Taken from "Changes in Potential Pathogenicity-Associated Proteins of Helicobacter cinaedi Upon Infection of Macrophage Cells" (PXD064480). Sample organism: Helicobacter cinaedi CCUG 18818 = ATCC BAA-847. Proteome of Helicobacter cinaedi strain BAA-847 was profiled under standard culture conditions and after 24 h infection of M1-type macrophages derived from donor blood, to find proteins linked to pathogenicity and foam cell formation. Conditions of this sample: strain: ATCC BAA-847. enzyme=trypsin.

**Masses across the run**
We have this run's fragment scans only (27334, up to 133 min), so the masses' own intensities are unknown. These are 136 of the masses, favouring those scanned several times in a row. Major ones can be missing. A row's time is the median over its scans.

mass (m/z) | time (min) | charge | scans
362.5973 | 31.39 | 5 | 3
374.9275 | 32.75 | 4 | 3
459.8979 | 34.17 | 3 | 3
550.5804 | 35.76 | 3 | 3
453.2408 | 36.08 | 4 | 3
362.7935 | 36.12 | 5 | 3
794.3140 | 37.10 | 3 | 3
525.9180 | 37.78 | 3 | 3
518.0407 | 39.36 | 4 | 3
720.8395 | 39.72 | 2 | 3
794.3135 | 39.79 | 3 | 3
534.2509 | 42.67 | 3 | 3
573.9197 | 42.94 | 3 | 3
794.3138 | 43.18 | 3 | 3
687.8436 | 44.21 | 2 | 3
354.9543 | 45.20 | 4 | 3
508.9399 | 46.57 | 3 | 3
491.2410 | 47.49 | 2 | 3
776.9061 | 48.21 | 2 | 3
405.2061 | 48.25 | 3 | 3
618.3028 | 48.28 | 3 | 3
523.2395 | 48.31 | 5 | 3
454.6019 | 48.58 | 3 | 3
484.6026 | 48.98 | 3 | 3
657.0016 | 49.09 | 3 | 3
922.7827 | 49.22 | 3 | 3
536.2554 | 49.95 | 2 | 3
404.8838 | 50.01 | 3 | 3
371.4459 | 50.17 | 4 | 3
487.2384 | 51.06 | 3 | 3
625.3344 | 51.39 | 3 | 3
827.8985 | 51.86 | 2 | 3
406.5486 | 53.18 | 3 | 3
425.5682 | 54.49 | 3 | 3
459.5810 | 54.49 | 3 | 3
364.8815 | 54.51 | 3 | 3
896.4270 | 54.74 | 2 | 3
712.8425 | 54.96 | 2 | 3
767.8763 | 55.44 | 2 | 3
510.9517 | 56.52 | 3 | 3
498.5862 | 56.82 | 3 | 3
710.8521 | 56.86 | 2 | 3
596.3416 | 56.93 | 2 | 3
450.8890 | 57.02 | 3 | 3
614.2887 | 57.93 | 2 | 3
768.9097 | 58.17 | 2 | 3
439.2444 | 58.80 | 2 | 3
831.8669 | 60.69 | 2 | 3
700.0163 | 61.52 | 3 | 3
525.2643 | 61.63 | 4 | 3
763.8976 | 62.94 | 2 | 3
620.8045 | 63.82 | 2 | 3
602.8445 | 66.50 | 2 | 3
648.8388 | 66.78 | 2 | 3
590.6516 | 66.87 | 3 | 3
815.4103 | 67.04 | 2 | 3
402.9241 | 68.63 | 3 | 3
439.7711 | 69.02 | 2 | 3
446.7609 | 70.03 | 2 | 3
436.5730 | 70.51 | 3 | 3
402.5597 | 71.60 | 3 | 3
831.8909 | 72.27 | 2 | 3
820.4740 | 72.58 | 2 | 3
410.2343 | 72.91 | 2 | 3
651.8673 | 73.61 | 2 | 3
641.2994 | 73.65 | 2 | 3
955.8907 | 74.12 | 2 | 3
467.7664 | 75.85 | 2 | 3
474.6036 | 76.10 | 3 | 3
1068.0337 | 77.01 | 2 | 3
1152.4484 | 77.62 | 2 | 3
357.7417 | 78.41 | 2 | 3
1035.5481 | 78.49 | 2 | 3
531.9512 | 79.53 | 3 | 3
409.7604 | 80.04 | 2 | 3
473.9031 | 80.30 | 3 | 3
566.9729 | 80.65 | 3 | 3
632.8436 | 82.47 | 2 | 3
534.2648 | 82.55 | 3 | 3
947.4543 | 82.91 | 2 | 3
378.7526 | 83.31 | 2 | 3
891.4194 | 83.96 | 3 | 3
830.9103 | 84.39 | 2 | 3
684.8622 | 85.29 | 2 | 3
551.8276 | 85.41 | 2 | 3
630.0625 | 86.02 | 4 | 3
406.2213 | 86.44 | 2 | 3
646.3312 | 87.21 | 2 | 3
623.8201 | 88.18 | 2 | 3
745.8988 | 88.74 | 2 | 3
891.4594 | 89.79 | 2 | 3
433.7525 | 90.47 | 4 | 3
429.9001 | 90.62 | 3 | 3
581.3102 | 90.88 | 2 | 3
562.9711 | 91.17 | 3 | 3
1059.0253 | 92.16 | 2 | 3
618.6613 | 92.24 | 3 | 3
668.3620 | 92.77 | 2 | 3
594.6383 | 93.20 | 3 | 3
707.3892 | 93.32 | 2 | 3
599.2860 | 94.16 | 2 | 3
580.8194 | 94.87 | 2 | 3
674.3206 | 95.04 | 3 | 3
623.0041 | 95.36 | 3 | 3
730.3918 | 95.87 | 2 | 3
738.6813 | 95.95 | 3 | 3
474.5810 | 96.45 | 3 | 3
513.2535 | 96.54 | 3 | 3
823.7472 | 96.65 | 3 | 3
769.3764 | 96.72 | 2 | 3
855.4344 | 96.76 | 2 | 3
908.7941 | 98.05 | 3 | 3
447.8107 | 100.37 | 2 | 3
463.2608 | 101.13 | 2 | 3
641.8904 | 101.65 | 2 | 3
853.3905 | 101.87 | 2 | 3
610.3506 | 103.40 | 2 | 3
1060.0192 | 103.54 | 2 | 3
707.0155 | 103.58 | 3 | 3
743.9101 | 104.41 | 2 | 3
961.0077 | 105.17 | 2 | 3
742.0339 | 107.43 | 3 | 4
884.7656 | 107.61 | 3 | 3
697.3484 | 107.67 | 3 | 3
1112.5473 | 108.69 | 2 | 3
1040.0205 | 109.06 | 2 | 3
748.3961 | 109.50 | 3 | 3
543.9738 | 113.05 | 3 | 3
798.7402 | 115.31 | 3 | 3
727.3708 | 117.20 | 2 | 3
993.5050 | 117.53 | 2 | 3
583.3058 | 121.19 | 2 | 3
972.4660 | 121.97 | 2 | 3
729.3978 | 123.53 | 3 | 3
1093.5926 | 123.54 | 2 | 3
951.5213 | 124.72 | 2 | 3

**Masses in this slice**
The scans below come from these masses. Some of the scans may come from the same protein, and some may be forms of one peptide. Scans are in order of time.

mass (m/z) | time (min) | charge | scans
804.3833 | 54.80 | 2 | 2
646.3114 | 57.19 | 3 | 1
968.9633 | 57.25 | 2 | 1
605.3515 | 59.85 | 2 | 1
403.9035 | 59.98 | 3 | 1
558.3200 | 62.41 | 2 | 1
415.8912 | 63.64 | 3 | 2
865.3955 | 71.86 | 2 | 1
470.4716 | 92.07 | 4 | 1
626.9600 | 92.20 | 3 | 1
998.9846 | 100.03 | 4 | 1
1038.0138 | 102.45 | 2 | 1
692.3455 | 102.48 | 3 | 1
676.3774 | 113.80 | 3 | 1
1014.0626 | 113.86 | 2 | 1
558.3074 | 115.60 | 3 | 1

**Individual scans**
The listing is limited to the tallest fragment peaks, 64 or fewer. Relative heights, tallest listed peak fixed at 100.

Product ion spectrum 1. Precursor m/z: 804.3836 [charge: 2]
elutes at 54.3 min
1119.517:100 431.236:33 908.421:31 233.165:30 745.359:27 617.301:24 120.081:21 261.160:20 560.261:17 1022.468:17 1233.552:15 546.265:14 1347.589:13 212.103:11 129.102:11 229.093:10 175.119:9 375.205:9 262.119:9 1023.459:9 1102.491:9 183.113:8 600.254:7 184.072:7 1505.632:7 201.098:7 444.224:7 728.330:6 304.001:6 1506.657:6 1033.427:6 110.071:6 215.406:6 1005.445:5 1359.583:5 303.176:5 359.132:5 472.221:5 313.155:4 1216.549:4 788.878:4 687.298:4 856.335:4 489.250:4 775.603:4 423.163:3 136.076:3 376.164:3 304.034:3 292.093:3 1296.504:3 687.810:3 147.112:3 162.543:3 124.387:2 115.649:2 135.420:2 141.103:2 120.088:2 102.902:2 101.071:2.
Peak assignments: none
Shortlist: no confident match

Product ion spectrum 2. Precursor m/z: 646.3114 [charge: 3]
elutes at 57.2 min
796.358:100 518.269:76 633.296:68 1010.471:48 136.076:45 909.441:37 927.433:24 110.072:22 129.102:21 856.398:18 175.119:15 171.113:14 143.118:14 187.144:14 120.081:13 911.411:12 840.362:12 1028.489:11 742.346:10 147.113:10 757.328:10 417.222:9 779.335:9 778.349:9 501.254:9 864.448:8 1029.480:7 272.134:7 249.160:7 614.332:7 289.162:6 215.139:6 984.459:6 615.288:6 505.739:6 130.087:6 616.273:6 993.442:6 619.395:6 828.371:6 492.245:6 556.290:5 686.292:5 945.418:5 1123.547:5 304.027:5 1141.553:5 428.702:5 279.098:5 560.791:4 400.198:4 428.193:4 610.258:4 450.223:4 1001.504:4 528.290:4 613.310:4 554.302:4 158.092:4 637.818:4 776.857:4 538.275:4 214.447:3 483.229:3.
Peak assignments:
| m/z | ion |
|---|---|
| 175.119 | y1 +R |
| 289.162 | y2 +N |
| 417.222 | y3 +Q |
| 518.269 | y4 +T |
| 633.296 | y5 +D |
| 796.358 | y6 +Y |
| 909.441 | y7 +L |
| 171.113 | b2 +VA |
| 556.290 | b5 +FTH |
| 613.310 | b6 +G |
| 742.346 | b7 +E |
| 856.398 | b8 +N |
| 428.702 | b8++ |
| 927.433 | b9 +A |
| 1028.489 | b10 +T |
| 158.092 | y1-NH3 |
| 272.134 | y2-NH3 |
| 400.198 | y3-NH3 |
| 615.288 | y5-H2O |
| 616.273 | y5-NH3 |
| 778.349 | y6-H2O |
| 779.335 | y6-NH3 |
| 538.275 | b5-H2O |
| 1123.547 | b11-H2O |
| 143.118 | a2 |
| 528.290 | a5 |
| 187.144 | TL-CO internal |
| 215.139 | TL internal |
| 279.098 | YD internal |
| 110.072 | imm H |
| 120.081 | imm F |
| 136.076 | imm Y |
Shortlist:
- VAFTHGENATLYDTQNR: 99%
Source protein: Acetylornithine aminotransferase (argD, A0AAI8MPN4)

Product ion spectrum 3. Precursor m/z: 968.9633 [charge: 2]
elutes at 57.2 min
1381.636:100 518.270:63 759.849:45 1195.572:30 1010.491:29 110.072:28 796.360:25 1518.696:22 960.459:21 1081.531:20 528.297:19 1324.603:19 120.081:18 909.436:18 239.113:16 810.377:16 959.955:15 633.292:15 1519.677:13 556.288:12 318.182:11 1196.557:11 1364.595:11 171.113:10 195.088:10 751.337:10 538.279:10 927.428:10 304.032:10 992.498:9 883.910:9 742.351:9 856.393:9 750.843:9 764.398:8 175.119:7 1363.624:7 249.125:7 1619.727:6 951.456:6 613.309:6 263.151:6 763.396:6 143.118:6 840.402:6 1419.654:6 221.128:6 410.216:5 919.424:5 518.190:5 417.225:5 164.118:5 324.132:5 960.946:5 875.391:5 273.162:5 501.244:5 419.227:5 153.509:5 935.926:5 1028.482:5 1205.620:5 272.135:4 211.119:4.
The same neutral mass as scan 2, at another charge and at about the same time. Shared peaks include scan 2's b9, b10, y1, y3, y4, y5, y6 and y7.
Peak assignments:
| m/z | ion |
|---|---|
| 175.119 | y1 +R |
| 417.225 | y3 +QN |
| 518.270 | y4 +T |
| 633.292 | y5 +D |
| 796.360 | y6 +Y |
| 909.436 | y7 +L |
| 1010.491 | y8 +T |
| 1081.531 | y9 +A |
| 1195.572 | y10 +N |
| 1324.603 | y11 +E |
| 1381.636 | y12 +G |
| 1518.696 | y13 +H |
| 759.849 | y13++ |
| 1619.727 | y14 +T |
| 810.377 | y14++ |
| 883.910 | y15++ +F |
| 919.424 | y16++ +A |
| 171.113 | b2 +VA |
| 318.182 | b3 +F |
| 419.227 | b4 +T |
| 556.288 | b5 +H |
| 613.309 | b6 +G |
| 742.351 | b7 +E |
| 856.393 | b8 +N |
| 927.428 | b9 +A |
| 1028.482 | b10 +T |
| 1419.654 | b13 +LYD |
| 272.135 | y2-NH3 |
| 501.244 | y4-NH3 |
| 1363.624 | y12-H2O |
| 1364.595 | y12-NH3 |
| 750.843 | y13-H2O++ |
| 751.337 | y13-NH3++ |
| 875.391 | y15-NH3++ |
| 538.279 | b5-H2O |
| 143.118 | a2 |
| 528.297 | a5 |
| 959.955 | parent-H2O++ |
| 960.459 | parent-NH3++ |
| 195.088 | HG internal |
| 211.119 | TH-CO internal |
| 221.128 | FT-CO internal |
| 239.113 | TH internal |
| 249.125 | FT internal |
| 324.132 | HGE internal |
| 110.072 | imm H |
| 120.081 | imm F |
Shortlist:
- VAFTHGENATLYDTQNR: 99%
Source protein: Acetylornithine aminotransferase (argD, A0AAI8MPN4)

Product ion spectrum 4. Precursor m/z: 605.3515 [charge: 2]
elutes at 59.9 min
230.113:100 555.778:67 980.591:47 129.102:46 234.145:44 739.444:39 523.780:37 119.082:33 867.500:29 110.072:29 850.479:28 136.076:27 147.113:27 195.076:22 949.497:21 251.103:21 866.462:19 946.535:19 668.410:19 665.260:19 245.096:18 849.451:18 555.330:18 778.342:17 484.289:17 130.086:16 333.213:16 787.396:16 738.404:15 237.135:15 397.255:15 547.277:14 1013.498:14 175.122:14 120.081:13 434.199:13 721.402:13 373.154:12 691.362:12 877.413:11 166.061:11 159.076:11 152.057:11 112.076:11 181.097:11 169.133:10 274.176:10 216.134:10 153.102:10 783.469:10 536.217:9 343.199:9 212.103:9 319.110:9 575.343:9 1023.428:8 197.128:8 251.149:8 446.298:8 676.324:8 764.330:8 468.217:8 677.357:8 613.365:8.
Peak assignments:
| m/z | ion |
|---|---|
| 147.113 | y1 +K |
| 397.255 | y3 +HL |
| 484.289 | y4 +S |
| 555.330 | y5 +A |
| 668.410 | y6 +L |
| 739.444 | y7 +A |
| 867.500 | y8 +Q |
| 980.591 | y9 +I |
| 230.113 | b2 +TQ |
| 343.199 | b3 +I |
| 129.102 | y1-H2O |
| 130.086 | y1-NH3 |
| 850.479 | y8-NH3 |
| 212.103 | b2-H2O |
| 523.780 | b10-NH3++ |
| 110.072 | imm H |
Shortlist:
- TQIQALASHLK: 99%
Source protein: Acetylornithine aminotransferase (argD, A0AAI8MPN4)
Probably co-isolated: VPM[Oxidation]QYEIVSK (2+), giving b2 197.128, y2 234.145, y3 333.213, y4 446.298, y5 575.343, y6 738.404, b6 764.330, y7 866.462, b7 877.413, y8 1013.498

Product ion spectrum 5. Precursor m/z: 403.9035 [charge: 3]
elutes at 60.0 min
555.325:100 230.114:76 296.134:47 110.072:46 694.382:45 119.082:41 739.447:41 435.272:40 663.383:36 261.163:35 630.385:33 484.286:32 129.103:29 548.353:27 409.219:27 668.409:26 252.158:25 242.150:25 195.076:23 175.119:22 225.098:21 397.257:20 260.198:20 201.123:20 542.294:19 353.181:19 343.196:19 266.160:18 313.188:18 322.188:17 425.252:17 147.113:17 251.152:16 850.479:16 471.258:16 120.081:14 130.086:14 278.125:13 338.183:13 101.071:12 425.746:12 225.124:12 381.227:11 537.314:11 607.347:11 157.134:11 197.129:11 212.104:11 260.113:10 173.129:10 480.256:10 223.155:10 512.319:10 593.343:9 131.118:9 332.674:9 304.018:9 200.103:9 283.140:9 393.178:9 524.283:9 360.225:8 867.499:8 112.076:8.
The same neutral mass as scan 4, in a different charge state and at about the same time. Shared peaks include scan 4's b3, y1, y3, y4, y5, y6, y7 and y8.
Peak assignments:
| m/z | ion |
|---|---|
| 147.113 | y1 +K |
| 260.198 | y2 +L |
| 397.257 | y3 +H |
| 484.286 | y4 +S |
| 555.325 | y5 +A |
| 668.409 | y6 +L |
| 739.447 | y7 +A |
| 867.499 | y8 +Q |
| 230.114 | b2 +TQ |
| 343.196 | b3 +I |
| 471.258 | b4 +Q |
| 542.294 | b5 +A |
| 129.103 | y1-H2O |
| 130.086 | y1-NH3 |
| 537.314 | y5-H2O |
| 850.479 | y8-NH3 |
| 425.252 | y8-H2O++ |
| 425.746 | y8-NH3++ |
| 212.104 | b2-H2O |
| 524.283 | b5-H2O |
| 278.125 | ASH-H2O internal |
| 296.134 | ASH internal |
| 313.188 | IQA internal |
| 338.183 | SHL internal |
| 409.219 | LASH internal |
| 101.071 | imm Q |
| 110.072 | imm H |
Shortlist:
- TQIQALASHLK: 99%
Source protein: Acetylornithine aminotransferase (argD, A0AAI8MPN4)

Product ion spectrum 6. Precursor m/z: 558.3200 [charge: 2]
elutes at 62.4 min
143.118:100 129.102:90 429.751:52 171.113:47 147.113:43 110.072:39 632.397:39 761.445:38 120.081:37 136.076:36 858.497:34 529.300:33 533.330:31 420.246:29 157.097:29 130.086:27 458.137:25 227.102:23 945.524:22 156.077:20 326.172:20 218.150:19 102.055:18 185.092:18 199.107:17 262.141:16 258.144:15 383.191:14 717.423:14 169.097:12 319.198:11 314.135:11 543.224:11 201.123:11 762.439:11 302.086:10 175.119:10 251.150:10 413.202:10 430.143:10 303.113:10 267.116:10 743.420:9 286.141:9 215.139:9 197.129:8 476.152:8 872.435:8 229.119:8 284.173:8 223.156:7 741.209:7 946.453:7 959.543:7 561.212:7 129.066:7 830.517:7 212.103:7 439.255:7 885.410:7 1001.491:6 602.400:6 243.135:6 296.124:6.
Peak assignments:
| m/z | ion |
|---|---|
| 147.113 | y1 +K |
| 218.150 | y2 +A |
| 319.198 | y3 +T |
| 420.246 | y4 +T |
| 533.330 | y5 +I |
| 632.397 | y6 +V |
| 761.445 | y7 +E |
| 858.497 | y8 +P |
| 429.751 | y8++ |
| 945.524 | y9 +S |
| 171.113 | b2 +GI |
| 258.144 | b3 +S |
| 129.102 | y1-H2O |
| 130.086 | y1-NH3 |
| 201.123 | y2-NH3 |
| 143.118 | a2 |
| 157.097 | SP-CO internal |
| 185.092 | SP internal |
| 197.129 | IT-H2O internal |
| 199.107 | PE-CO internal |
| 215.139 | IT internal |
| 227.102 | PE internal |
| 229.119 | EV internal |
| 296.124 | SPE-H2O internal |
| 314.135 | SPE internal |
| 326.172 | PEV internal |
| 413.202 | SPEV internal |
| 439.255 | PEVI internal |
| 102.055 | imm E |
Shortlist:
- GISPEVITTAK: 99%
Source protein: Acetylornithine aminotransferase (argD, A0AAI8MPN4)

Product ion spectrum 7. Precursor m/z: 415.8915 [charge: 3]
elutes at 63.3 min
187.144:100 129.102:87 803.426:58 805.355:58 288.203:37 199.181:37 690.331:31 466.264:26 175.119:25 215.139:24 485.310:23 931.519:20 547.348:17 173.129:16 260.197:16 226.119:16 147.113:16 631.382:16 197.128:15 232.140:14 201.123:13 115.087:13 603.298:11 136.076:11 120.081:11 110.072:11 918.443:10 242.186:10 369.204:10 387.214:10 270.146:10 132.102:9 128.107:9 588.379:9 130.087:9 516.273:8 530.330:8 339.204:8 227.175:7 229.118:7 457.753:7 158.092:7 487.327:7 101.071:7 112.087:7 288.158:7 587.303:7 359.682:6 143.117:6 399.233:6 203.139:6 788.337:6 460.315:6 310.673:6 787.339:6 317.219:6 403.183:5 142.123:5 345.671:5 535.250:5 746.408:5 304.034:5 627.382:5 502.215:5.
Peak assignments:
| m/z | ion |
|---|---|
| 175.119 | y1 +R |
| 232.140 | y2 +G |
| 369.204 | y3 +H |
| 516.273 | y4 +F |
| 603.298 | y5 +S |
| 690.331 | y6 +S |
| 345.671 | y6++ |
| 805.355 | y7 +D |
| 403.183 | y7++ |
| 918.443 | y8 +L |
| 227.175 | b2 +II |
| 158.092 | y1-NH3 |
| 788.337 | y7-NH3 |
| 199.181 | a2 |
| 110.072 | imm H |
| 112.087 | imm R-NH3 |
| 120.081 | imm F |
Shortlist:
- IITLDSSFHGR: 99%
Source protein: Acetylornithine aminotransferase (argD, A0AAI8MPN4)
Probably co-isolated: VTLKGDTLELR (3+), giving b2 201.123, y2 288.203, y4 530.330, y5 631.382, y6 746.408, y7 803.426, y8 931.519

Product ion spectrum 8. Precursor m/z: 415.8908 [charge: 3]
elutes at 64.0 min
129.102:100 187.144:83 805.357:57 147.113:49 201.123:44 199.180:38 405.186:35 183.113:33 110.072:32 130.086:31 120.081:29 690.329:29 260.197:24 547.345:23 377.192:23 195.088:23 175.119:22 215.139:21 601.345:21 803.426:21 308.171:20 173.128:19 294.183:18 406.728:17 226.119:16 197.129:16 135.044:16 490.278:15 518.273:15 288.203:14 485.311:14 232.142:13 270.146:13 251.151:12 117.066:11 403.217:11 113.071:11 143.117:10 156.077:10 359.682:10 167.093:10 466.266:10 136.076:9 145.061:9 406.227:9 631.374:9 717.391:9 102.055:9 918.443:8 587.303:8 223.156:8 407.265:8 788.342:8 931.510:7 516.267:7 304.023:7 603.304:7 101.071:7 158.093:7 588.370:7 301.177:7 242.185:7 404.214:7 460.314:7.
The same precursor as scan 7. Recurring here: that scan's y1, y2, y4, y5, y6, y7 and y8.
Peak assignments:
| m/z | ion |
|---|---|
| 175.119 | y1 +R |
| 232.142 | y2 +G |
| 516.267 | y4 +FH |
| 603.304 | y5 +S |
| 690.329 | y6 +S |
| 805.357 | y7 +D |
| 918.443 | y8 +L |
| 158.093 | y1-NH3 |
| 788.342 | y7-NH3 |
| 199.180 | a2 |
| 110.072 | imm H |
| 120.081 | imm F |
Shortlist:
- IITLDSSFHGR: 95%
Source protein: Acetylornithine aminotransferase (argD, A0AAI8MPN4)

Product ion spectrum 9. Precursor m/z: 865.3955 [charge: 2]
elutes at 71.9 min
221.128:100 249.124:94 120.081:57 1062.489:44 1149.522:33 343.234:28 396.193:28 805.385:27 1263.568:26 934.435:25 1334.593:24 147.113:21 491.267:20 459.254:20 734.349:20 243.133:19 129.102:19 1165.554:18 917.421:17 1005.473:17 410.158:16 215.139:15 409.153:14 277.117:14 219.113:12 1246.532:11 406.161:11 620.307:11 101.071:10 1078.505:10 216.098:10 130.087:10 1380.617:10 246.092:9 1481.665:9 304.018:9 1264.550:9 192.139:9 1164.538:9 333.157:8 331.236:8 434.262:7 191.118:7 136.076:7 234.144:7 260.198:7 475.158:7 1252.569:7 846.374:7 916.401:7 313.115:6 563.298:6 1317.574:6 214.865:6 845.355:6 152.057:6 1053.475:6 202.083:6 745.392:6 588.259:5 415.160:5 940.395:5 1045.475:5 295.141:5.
Peak assignments:
| m/z | ion |
|---|---|
| 147.113 | y1 +K |
| 260.198 | y2 +I |
| 331.236 | y3 +A |
| 491.267 | y4 +C[Carbamidomethyl] |
| 620.307 | y5 +E |
| 734.349 | y6 +N |
| 805.385 | y7 +A |
| 934.435 | y8 +E |
| 1005.473 | y9 +A |
| 1062.489 | y10 +G |
| 1149.522 | y11 +S |
| 1263.568 | y12 +N |
| 1334.593 | y13 +A |
| 1481.665 | y14 +F |
| 249.124 | b2 +TF |
| 396.193 | b3 +F |
| 129.102 | y1-H2O |
| 130.087 | y1-NH3 |
| 917.421 | y8-NH3 |
| 1045.475 | y10-NH3 |
| 1246.532 | y12-NH3 |
| 1317.574 | y13-NH3 |
| 221.128 | a2 |
| 191.118 | FA-CO internal |
| 202.083 | NS internal |
| 216.098 | SGA internal |
| 219.113 | FA internal |
| 333.157 | FAN internal |
| 475.158 | ANEC[Carbamidomethyl] internal |
| 120.081 | imm F |
Shortlist:
- TFFANSGAEANEC[Carbamidomethyl]AIK: 99%
Source protein: Acetylornithine aminotransferase (argD, A0AAI8MPN4)

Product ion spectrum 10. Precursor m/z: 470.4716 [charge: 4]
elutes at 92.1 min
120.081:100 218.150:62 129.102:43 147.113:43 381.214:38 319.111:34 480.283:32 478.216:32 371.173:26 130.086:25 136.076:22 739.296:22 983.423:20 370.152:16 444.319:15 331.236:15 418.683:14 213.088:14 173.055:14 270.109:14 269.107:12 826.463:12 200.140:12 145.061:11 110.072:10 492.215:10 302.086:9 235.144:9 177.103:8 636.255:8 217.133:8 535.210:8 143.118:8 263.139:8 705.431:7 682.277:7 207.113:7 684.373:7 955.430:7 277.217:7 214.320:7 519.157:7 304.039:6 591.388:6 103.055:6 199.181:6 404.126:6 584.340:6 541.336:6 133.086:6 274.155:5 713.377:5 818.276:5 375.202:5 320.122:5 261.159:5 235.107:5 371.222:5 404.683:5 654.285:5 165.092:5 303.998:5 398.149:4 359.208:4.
Peak assignments:
| m/z | ion |
|---|---|
| 147.113 | y1 +K |
| 218.150 | y2 +A |
| 381.214 | y3 +Y |
| 480.283 | y4 +V |
| 684.373 | y6 +GF |
| 269.107 | b2 +MH |
| 398.149 | b3 +E |
| 535.210 | b4 +H |
| 682.277 | b5 +F |
| 739.296 | b6 +G |
| 370.152 | b6++ |
| 418.683 | b7++ +P |
| 983.423 | b8 +F |
| 492.215 | b8++ |
| 129.102 | y1-H2O |
| 130.086 | y1-NH3 |
| 200.140 | y2-H2O |
| 654.285 | a5 |
| 955.430 | a8 |
| 145.061 | DG-CO internal |
| 173.055 | DG internal |
| 207.113 | YA-CO internal |
| 213.088 | PD internal |
| 235.107 | YA internal |
| 235.144 | VY-CO internal |
| 263.139 | VY internal |
| 270.109 | PDG internal |
| 320.122 | DGF internal |
| 110.072 | imm H |
| 120.081 | imm F |
| 136.076 | imm Y |
Shortlist:
- MHEHFGPFPDGFVYAK: 99%
Source protein: Acetylornithine aminotransferase (argD, A0AAI8MPN4)

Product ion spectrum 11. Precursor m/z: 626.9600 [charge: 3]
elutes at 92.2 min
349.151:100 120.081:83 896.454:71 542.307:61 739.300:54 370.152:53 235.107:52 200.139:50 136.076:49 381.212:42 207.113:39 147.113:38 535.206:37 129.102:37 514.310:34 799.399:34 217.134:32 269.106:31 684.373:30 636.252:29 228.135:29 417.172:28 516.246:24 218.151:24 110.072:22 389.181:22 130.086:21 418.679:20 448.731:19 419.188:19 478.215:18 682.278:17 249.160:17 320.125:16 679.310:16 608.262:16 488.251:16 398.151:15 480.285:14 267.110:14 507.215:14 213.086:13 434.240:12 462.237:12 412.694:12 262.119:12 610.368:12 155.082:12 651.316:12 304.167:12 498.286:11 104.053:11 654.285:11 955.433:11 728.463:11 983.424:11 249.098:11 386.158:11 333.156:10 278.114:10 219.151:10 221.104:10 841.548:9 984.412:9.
The same neutral mass as scan 10, in a different charge state and at about the same time. Shared peaks include that scan's b6++, b7++, b8, y1, y2, y3, y4 and y6.
Peak assignments:
| m/z | ion |
|---|---|
| 147.113 | y1 +K |
| 218.151 | y2 +A |
| 381.212 | y3 +Y |
| 480.285 | y4 +V |
| 684.373 | y6 +GF |
| 799.399 | y7 +D |
| 896.454 | y8 +P |
| 448.731 | y8++ |
| 269.106 | b2 +MH |
| 398.151 | b3 +E |
| 535.206 | b4 +H |
| 682.278 | b5 +F |
| 739.300 | b6 +G |
| 370.152 | b6++ |
| 418.679 | b7++ +P |
| 983.424 | b8 +F |
| 129.102 | y1-H2O |
| 130.086 | y1-NH3 |
| 200.139 | y2-H2O |
| 507.215 | a4 |
| 654.285 | a5 |
| 155.082 | GP internal |
| 207.113 | YA-CO internal |
| 213.086 | PD internal |
| 235.107 | YA internal |
| 249.098 | HE-H2O internal |
| 267.110 | HE internal |
| 304.167 | GFV internal |
| 320.125 | DGF internal |
| 516.246 | PDGFV internal |
| 679.310 | PDGFVY internal |
| 104.053 | imm M |
| 110.072 | imm H |
| 120.081 | imm F |
| 136.076 | imm Y |
Shortlist:
- MHEHFGPFPDGFVYAK: 99%
Source protein: Acetylornithine aminotransferase (argD, A0AAI8MPN4)

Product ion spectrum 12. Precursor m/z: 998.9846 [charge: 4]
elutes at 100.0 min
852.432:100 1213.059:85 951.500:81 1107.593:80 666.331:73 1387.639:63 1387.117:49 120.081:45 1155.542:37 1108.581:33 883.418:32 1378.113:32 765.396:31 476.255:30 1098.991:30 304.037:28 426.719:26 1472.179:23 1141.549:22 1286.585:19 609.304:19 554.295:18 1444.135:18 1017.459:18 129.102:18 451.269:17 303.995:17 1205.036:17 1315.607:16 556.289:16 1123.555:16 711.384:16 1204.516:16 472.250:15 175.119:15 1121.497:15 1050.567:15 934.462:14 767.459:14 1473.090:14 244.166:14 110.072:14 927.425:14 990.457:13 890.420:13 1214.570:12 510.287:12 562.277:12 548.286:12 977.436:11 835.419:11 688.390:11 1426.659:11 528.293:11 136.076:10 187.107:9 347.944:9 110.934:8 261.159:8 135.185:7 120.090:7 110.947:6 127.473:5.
Peak assignments:
| m/z | ion |
|---|---|
| 244.166 | y2 +PK |
| 472.250 | y4 +NN |
| 609.304 | y5 +H |
| 666.331 | y6 +G |
| 765.396 | y7 +V |
| 852.432 | y8 +S |
| 426.719 | y8++ |
| 951.500 | y9 +V |
| 476.255 | y9++ |
| 1050.567 | y10 +V |
| 1107.593 | y11 +G |
| 554.295 | y11++ |
| 711.384 | y15++ |
| 1426.659 | y26++ |
| 556.289 | b5 |
| 927.425 | b9 |
| 1141.549 | b11 +TL |
| 1017.459 | b18++ |
| 1098.991 | b19++ +Y |
| 1155.542 | b20++ +I |
| 1213.059 | b21++ +D |
| 1286.585 | b22++ +F |
| 1387.117 | b25++ +GSG |
| 1472.179 | b27++ +IG |
| 129.102 | y1-H2O |
| 835.419 | y8-NH3 |
| 934.462 | y9-NH3 |
| 1123.555 | b11-H2O |
| 562.277 | b11-H2O++ |
| 1378.113 | b25-H2O++ |
| 528.293 | a5 |
| 187.107 | VS internal |
| 548.286 | RDYI internal |
| 110.072 | imm H |
| 120.081 | imm F |
| 136.076 | imm Y |
Shortlist:
- VAFTHGENATLYDTQNRDYIDFGSGIGVVSVGHNNPK: 99%
Source protein: Acetylornithine aminotransferase (argD, A0AAI8MPN4)

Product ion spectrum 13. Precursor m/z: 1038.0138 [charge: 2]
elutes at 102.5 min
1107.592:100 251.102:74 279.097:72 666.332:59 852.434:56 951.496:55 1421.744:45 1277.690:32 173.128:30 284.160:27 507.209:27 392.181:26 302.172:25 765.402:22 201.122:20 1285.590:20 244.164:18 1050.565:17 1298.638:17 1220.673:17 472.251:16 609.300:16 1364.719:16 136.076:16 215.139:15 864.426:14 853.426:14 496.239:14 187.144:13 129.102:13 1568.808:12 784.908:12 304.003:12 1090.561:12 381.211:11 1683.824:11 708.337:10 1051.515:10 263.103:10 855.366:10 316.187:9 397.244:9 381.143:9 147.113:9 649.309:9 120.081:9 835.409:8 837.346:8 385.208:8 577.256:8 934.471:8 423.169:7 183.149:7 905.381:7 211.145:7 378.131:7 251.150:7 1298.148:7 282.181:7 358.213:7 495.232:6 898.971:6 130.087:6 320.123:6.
Compared with scan 12, the neutral mass is about 1917.90 Da lighter. Shared peaks include that scan's y4, y5, y6, y7, y8, y9, y10 and y11.
Peak assignments:
| m/z | ion |
|---|---|
| 147.113 | y1 +K |
| 244.164 | y2 +P |
| 358.213 | y3 +N |
| 472.251 | y4 +N |
| 609.300 | y5 +H |
| 666.332 | y6 +G |
| 765.402 | y7 +V |
| 852.434 | y8 +S |
| 951.496 | y9 +V |
| 1050.565 | y10 +V |
| 1107.592 | y11 +G |
| 1220.673 | y12 +I |
| 1277.690 | y13 +G |
| 1364.719 | y14 +S |
| 1421.744 | y15 +G |
| 1568.808 | y16 +F |
| 784.908 | y16++ |
| 1683.824 | y17 +D |
| 898.971 | y18++ +I |
| 279.097 | b2 +DY |
| 392.181 | b3 +I |
| 507.209 | b4 +D |
| 855.366 | b8 |
| 129.102 | y1-H2O |
| 130.087 | y1-NH3 |
| 649.309 | y6-NH3 |
| 835.409 | y8-NH3 |
| 934.471 | y9-NH3 |
| 1090.561 | y11-NH3 |
| 837.346 | b8-H2O |
| 251.102 | a2 |
| 263.103 | DF internal |
| 320.123 | DFG internal |
| 423.169 | GHNN internal |
| 120.081 | imm F |
| 136.076 | imm Y |
Shortlist:
- DYIDFGSGIGVVSVGHNNPK: 99%
Source protein: Acetylornithine aminotransferase (argD, A0AAI8MPN4)

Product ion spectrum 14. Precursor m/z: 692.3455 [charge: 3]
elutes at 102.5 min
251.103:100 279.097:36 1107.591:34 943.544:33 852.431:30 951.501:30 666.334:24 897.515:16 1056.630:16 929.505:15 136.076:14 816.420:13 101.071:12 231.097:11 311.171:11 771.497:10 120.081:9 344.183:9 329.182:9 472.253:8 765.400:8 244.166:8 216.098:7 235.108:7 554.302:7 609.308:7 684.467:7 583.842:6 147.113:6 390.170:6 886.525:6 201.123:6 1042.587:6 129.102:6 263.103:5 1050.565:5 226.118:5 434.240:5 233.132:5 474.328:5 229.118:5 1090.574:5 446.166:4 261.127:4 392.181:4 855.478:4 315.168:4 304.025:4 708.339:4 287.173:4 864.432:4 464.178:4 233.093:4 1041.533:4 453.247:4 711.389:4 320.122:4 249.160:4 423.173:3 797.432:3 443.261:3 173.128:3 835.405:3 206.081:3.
The same neutral mass as scan 13, at another charge and at about the same time. The peaks in common include that scan's y4, y5, y6, y7, y8, y9, y10 and y11.
Peak assignments:
| m/z | ion |
|---|---|
| 147.113 | y1 +K |
| 244.166 | y2 +P |
| 472.253 | y4 +NN |
| 609.308 | y5 +H |
| 666.334 | y6 +G |
| 765.400 | y7 +V |
| 852.431 | y8 +S |
| 951.501 | y9 +V |
| 1050.565 | y10 +V |
| 1107.591 | y11 +G |
| 554.302 | y11++ |
| 279.097 | b2 +DY |
| 392.181 | b3 +I |
| 129.102 | y1-H2O |
| 835.405 | y8-NH3 |
| 1090.574 | y11-NH3 |
| 251.103 | a2 |
| 229.118 | ID internal |
| 235.108 | DF-CO internal |
| 263.103 | DF internal |
| 315.168 | GSGI internal |
| 320.122 | DFG internal |
| 423.173 | GHNN internal |
| 120.081 | imm F |
| 136.076 | imm Y |
Shortlist:
- DYIDFGSGIGVVSVGHNNPK: 99%
Source protein: Acetylornithine aminotransferase (argD, A0AAI8MPN4)
Probably co-isolated: LSQLGDSPITLIK (2+), giving b2 201.123, b3 329.182, y4 474.328, y6 684.467, y7 771.497, y8 886.525, y9 943.544, y10 1056.630

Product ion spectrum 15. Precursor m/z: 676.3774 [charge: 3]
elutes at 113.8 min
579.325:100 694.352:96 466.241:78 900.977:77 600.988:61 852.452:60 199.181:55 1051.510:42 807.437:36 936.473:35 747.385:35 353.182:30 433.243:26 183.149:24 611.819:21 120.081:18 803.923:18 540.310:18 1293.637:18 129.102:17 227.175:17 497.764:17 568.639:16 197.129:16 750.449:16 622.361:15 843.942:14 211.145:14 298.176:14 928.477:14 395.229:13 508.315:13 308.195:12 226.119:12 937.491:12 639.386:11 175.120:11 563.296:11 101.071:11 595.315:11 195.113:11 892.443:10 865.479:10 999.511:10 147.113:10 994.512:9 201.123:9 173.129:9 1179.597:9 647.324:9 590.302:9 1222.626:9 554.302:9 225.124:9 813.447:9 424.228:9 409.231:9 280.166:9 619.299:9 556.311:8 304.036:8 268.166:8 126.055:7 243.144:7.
Peak assignments:
| m/z | ion |
|---|---|
| 175.120 | y1 +R |
| 466.241 | y4 +GFS |
| 579.325 | y5 +L |
| 694.352 | y6 +D |
| 807.437 | y7 +I |
| 936.473 | y8 +E |
| 1051.510 | y9 +D |
| 1179.597 | y10 +K |
| 590.302 | y10++ |
| 1293.637 | y11 +N |
| 647.324 | y11++ |
| 747.385 | y13++ +SI |
| 803.923 | y14++ +L |
| 852.452 | y15++ +P |
| 568.639 | y15+++ |
| 900.977 | y16++ +P |
| 600.988 | y16+++ |
| 227.175 | b2 +LL |
| 843.942 | y15-NH3++ |
| 199.181 | a2 |
| 173.129 | LS-CO internal |
| 183.149 | LP-CO internal |
| 195.113 | PP internal |
| 201.123 | LS internal |
| 211.145 | LP internal |
| 243.144 | NK internal |
| 280.166 | PLS-H2O internal |
| 298.176 | PLS internal |
| 308.195 | LPP internal |
| 395.229 | PPLS internal |
| 508.315 | PPLSI internal |
| 120.081 | imm F |
Shortlist:
- LLPPLSINKDEIDLGFSR: 99%
Source protein: Acetylornithine aminotransferase (argD, A0AAI8MPN4)

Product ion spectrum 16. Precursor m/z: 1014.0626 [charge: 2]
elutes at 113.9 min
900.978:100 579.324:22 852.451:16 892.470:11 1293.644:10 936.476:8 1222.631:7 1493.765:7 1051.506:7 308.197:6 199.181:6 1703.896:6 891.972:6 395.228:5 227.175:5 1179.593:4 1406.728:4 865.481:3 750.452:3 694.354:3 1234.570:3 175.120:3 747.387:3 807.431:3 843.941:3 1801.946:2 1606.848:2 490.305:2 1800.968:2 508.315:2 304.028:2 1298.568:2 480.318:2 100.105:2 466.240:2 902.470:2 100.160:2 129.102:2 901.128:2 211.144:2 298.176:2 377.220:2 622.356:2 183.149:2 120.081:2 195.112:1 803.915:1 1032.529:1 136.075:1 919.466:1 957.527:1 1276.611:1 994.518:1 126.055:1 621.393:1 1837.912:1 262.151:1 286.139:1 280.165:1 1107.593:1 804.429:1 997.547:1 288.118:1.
Same neutral mass as scan 15, at another charge and at about the same time. Shared peaks include scan 15's y8, y9, y10, y11, y13++, y14++, y15++ and y16++.
Peak assignments:
| m/z | ion |
|---|---|
| 175.120 | y1 +R |
| 262.151 | y2 +S |
| 466.240 | y4 +GF |
| 579.324 | y5 +L |
| 694.354 | y6 +D |
| 807.431 | y7 +I |
| 936.476 | y8 +E |
| 1051.506 | y9 +D |
| 1179.593 | y10 +K |
| 1293.644 | y11 +N |
| 1406.728 | y12 +I |
| 1493.765 | y13 +S |
| 747.387 | y13++ |
| 1606.848 | y14 +L |
| 803.915 | y14++ |
| 1703.896 | y15 +P |
| 852.451 | y15++ |
| 1800.968 | y16 +P |
| 900.978 | y16++ |
| 957.527 | y17++ +L |
| 227.175 | b2 +LL |
| 621.393 | b6 |
| 919.466 | y8-NH3 |
| 1276.611 | y11-NH3 |
| 843.941 | y15-NH3++ |
| 891.972 | y16-H2O++ |
| 892.470 | y16-NH3++ |
| 199.181 | a2 |
| 183.149 | LP-CO internal |
| 195.112 | PP internal |
| 211.144 | LP internal |
| 280.165 | PLS-H2O internal |
| 286.139 | DLG internal |
| 298.176 | PLS internal |
| 308.197 | LPP internal |
| 395.228 | PPLS internal |
| 508.315 | PPLSI internal |
| 622.356 | PPLSIN internal |
| 120.081 | imm F |
Shortlist:
- LLPPLSINKDEIDLGFSR: 99%
Source protein: Acetylornithine aminotransferase (argD, A0AAI8MPN4)

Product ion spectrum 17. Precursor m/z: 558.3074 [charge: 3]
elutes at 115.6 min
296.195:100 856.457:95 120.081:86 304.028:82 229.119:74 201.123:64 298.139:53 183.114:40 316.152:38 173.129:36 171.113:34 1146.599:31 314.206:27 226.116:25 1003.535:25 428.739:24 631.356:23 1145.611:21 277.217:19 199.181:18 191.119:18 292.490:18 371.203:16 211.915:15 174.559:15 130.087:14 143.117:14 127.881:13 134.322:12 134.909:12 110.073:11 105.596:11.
Peak assignments:
| m/z | ion |
|---|---|
| 371.203 | y3 +SHK |
| 631.356 | y5 +IF |
| 428.739 | y7++ +PQ |
| 1003.535 | y8 +F |
| 1145.611 | y10 +AA |
| 229.119 | b2 +LD |
| 316.152 | b3 +S |
| 130.087 | y1-NH3 |
| 298.139 | b3-H2O |
| 201.123 | a2 |
| 143.117 | VA-CO internal |
| 171.113 | VA internal |
| 226.116 | PQ internal |
| 110.073 | imm H |
| 120.081 | imm F |
Shortlist:
- LDSLVAAFPQIFSHK: 99%
Source protein: Acetylornithine aminotransferase (argD, A0AAI8MPN4)

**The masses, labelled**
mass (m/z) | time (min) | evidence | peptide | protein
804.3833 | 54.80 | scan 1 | unlabelled | -
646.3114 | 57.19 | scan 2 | VAFTHGENATLYDTQNR | argD
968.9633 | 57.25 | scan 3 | VAFTHGENATLYDTQNR | argD
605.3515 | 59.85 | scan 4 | TQIQALASHLK | argD
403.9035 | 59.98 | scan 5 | TQIQALASHLK | argD
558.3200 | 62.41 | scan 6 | GISPEVITTAK | argD
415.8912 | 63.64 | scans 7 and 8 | IITLDSSFHGR | argD
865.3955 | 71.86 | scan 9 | TFFANSGAEANEC[Carbamidomethyl]AIK | argD
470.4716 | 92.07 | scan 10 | MHEHFGPFPDGFVYAK | argD
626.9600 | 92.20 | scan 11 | MHEHFGPFPDGFVYAK | argD
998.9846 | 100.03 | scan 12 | VAFTHGENATLYDTQNRDYIDFGSGIGVVSVGHNNPK | argD
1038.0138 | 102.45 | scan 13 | DYIDFGSGIGVVSVGHNNPK | argD
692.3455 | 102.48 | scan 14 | DYIDFGSGIGVVSVGHNNPK | argD
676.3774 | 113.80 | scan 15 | LLPPLSINKDEIDLGFSR | argD
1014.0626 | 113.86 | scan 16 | LLPPLSINKDEIDLGFSR | argD
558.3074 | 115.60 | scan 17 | LDSLVAAFPQIFSHK | argD

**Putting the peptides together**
- Scans 2, 3, 4, 5, 6, 7, 8, 9, 10, 11, 12, 13, 14, 15, 16 and 17: 10 peptides of Acetylornithine aminotransferase (argD, A0AAI8MPN4). These scans cover residues 23-59, 104-119, 133-143, 156-171, 204-214, 242-252, 317-331 and 372-389 of its 397 residues.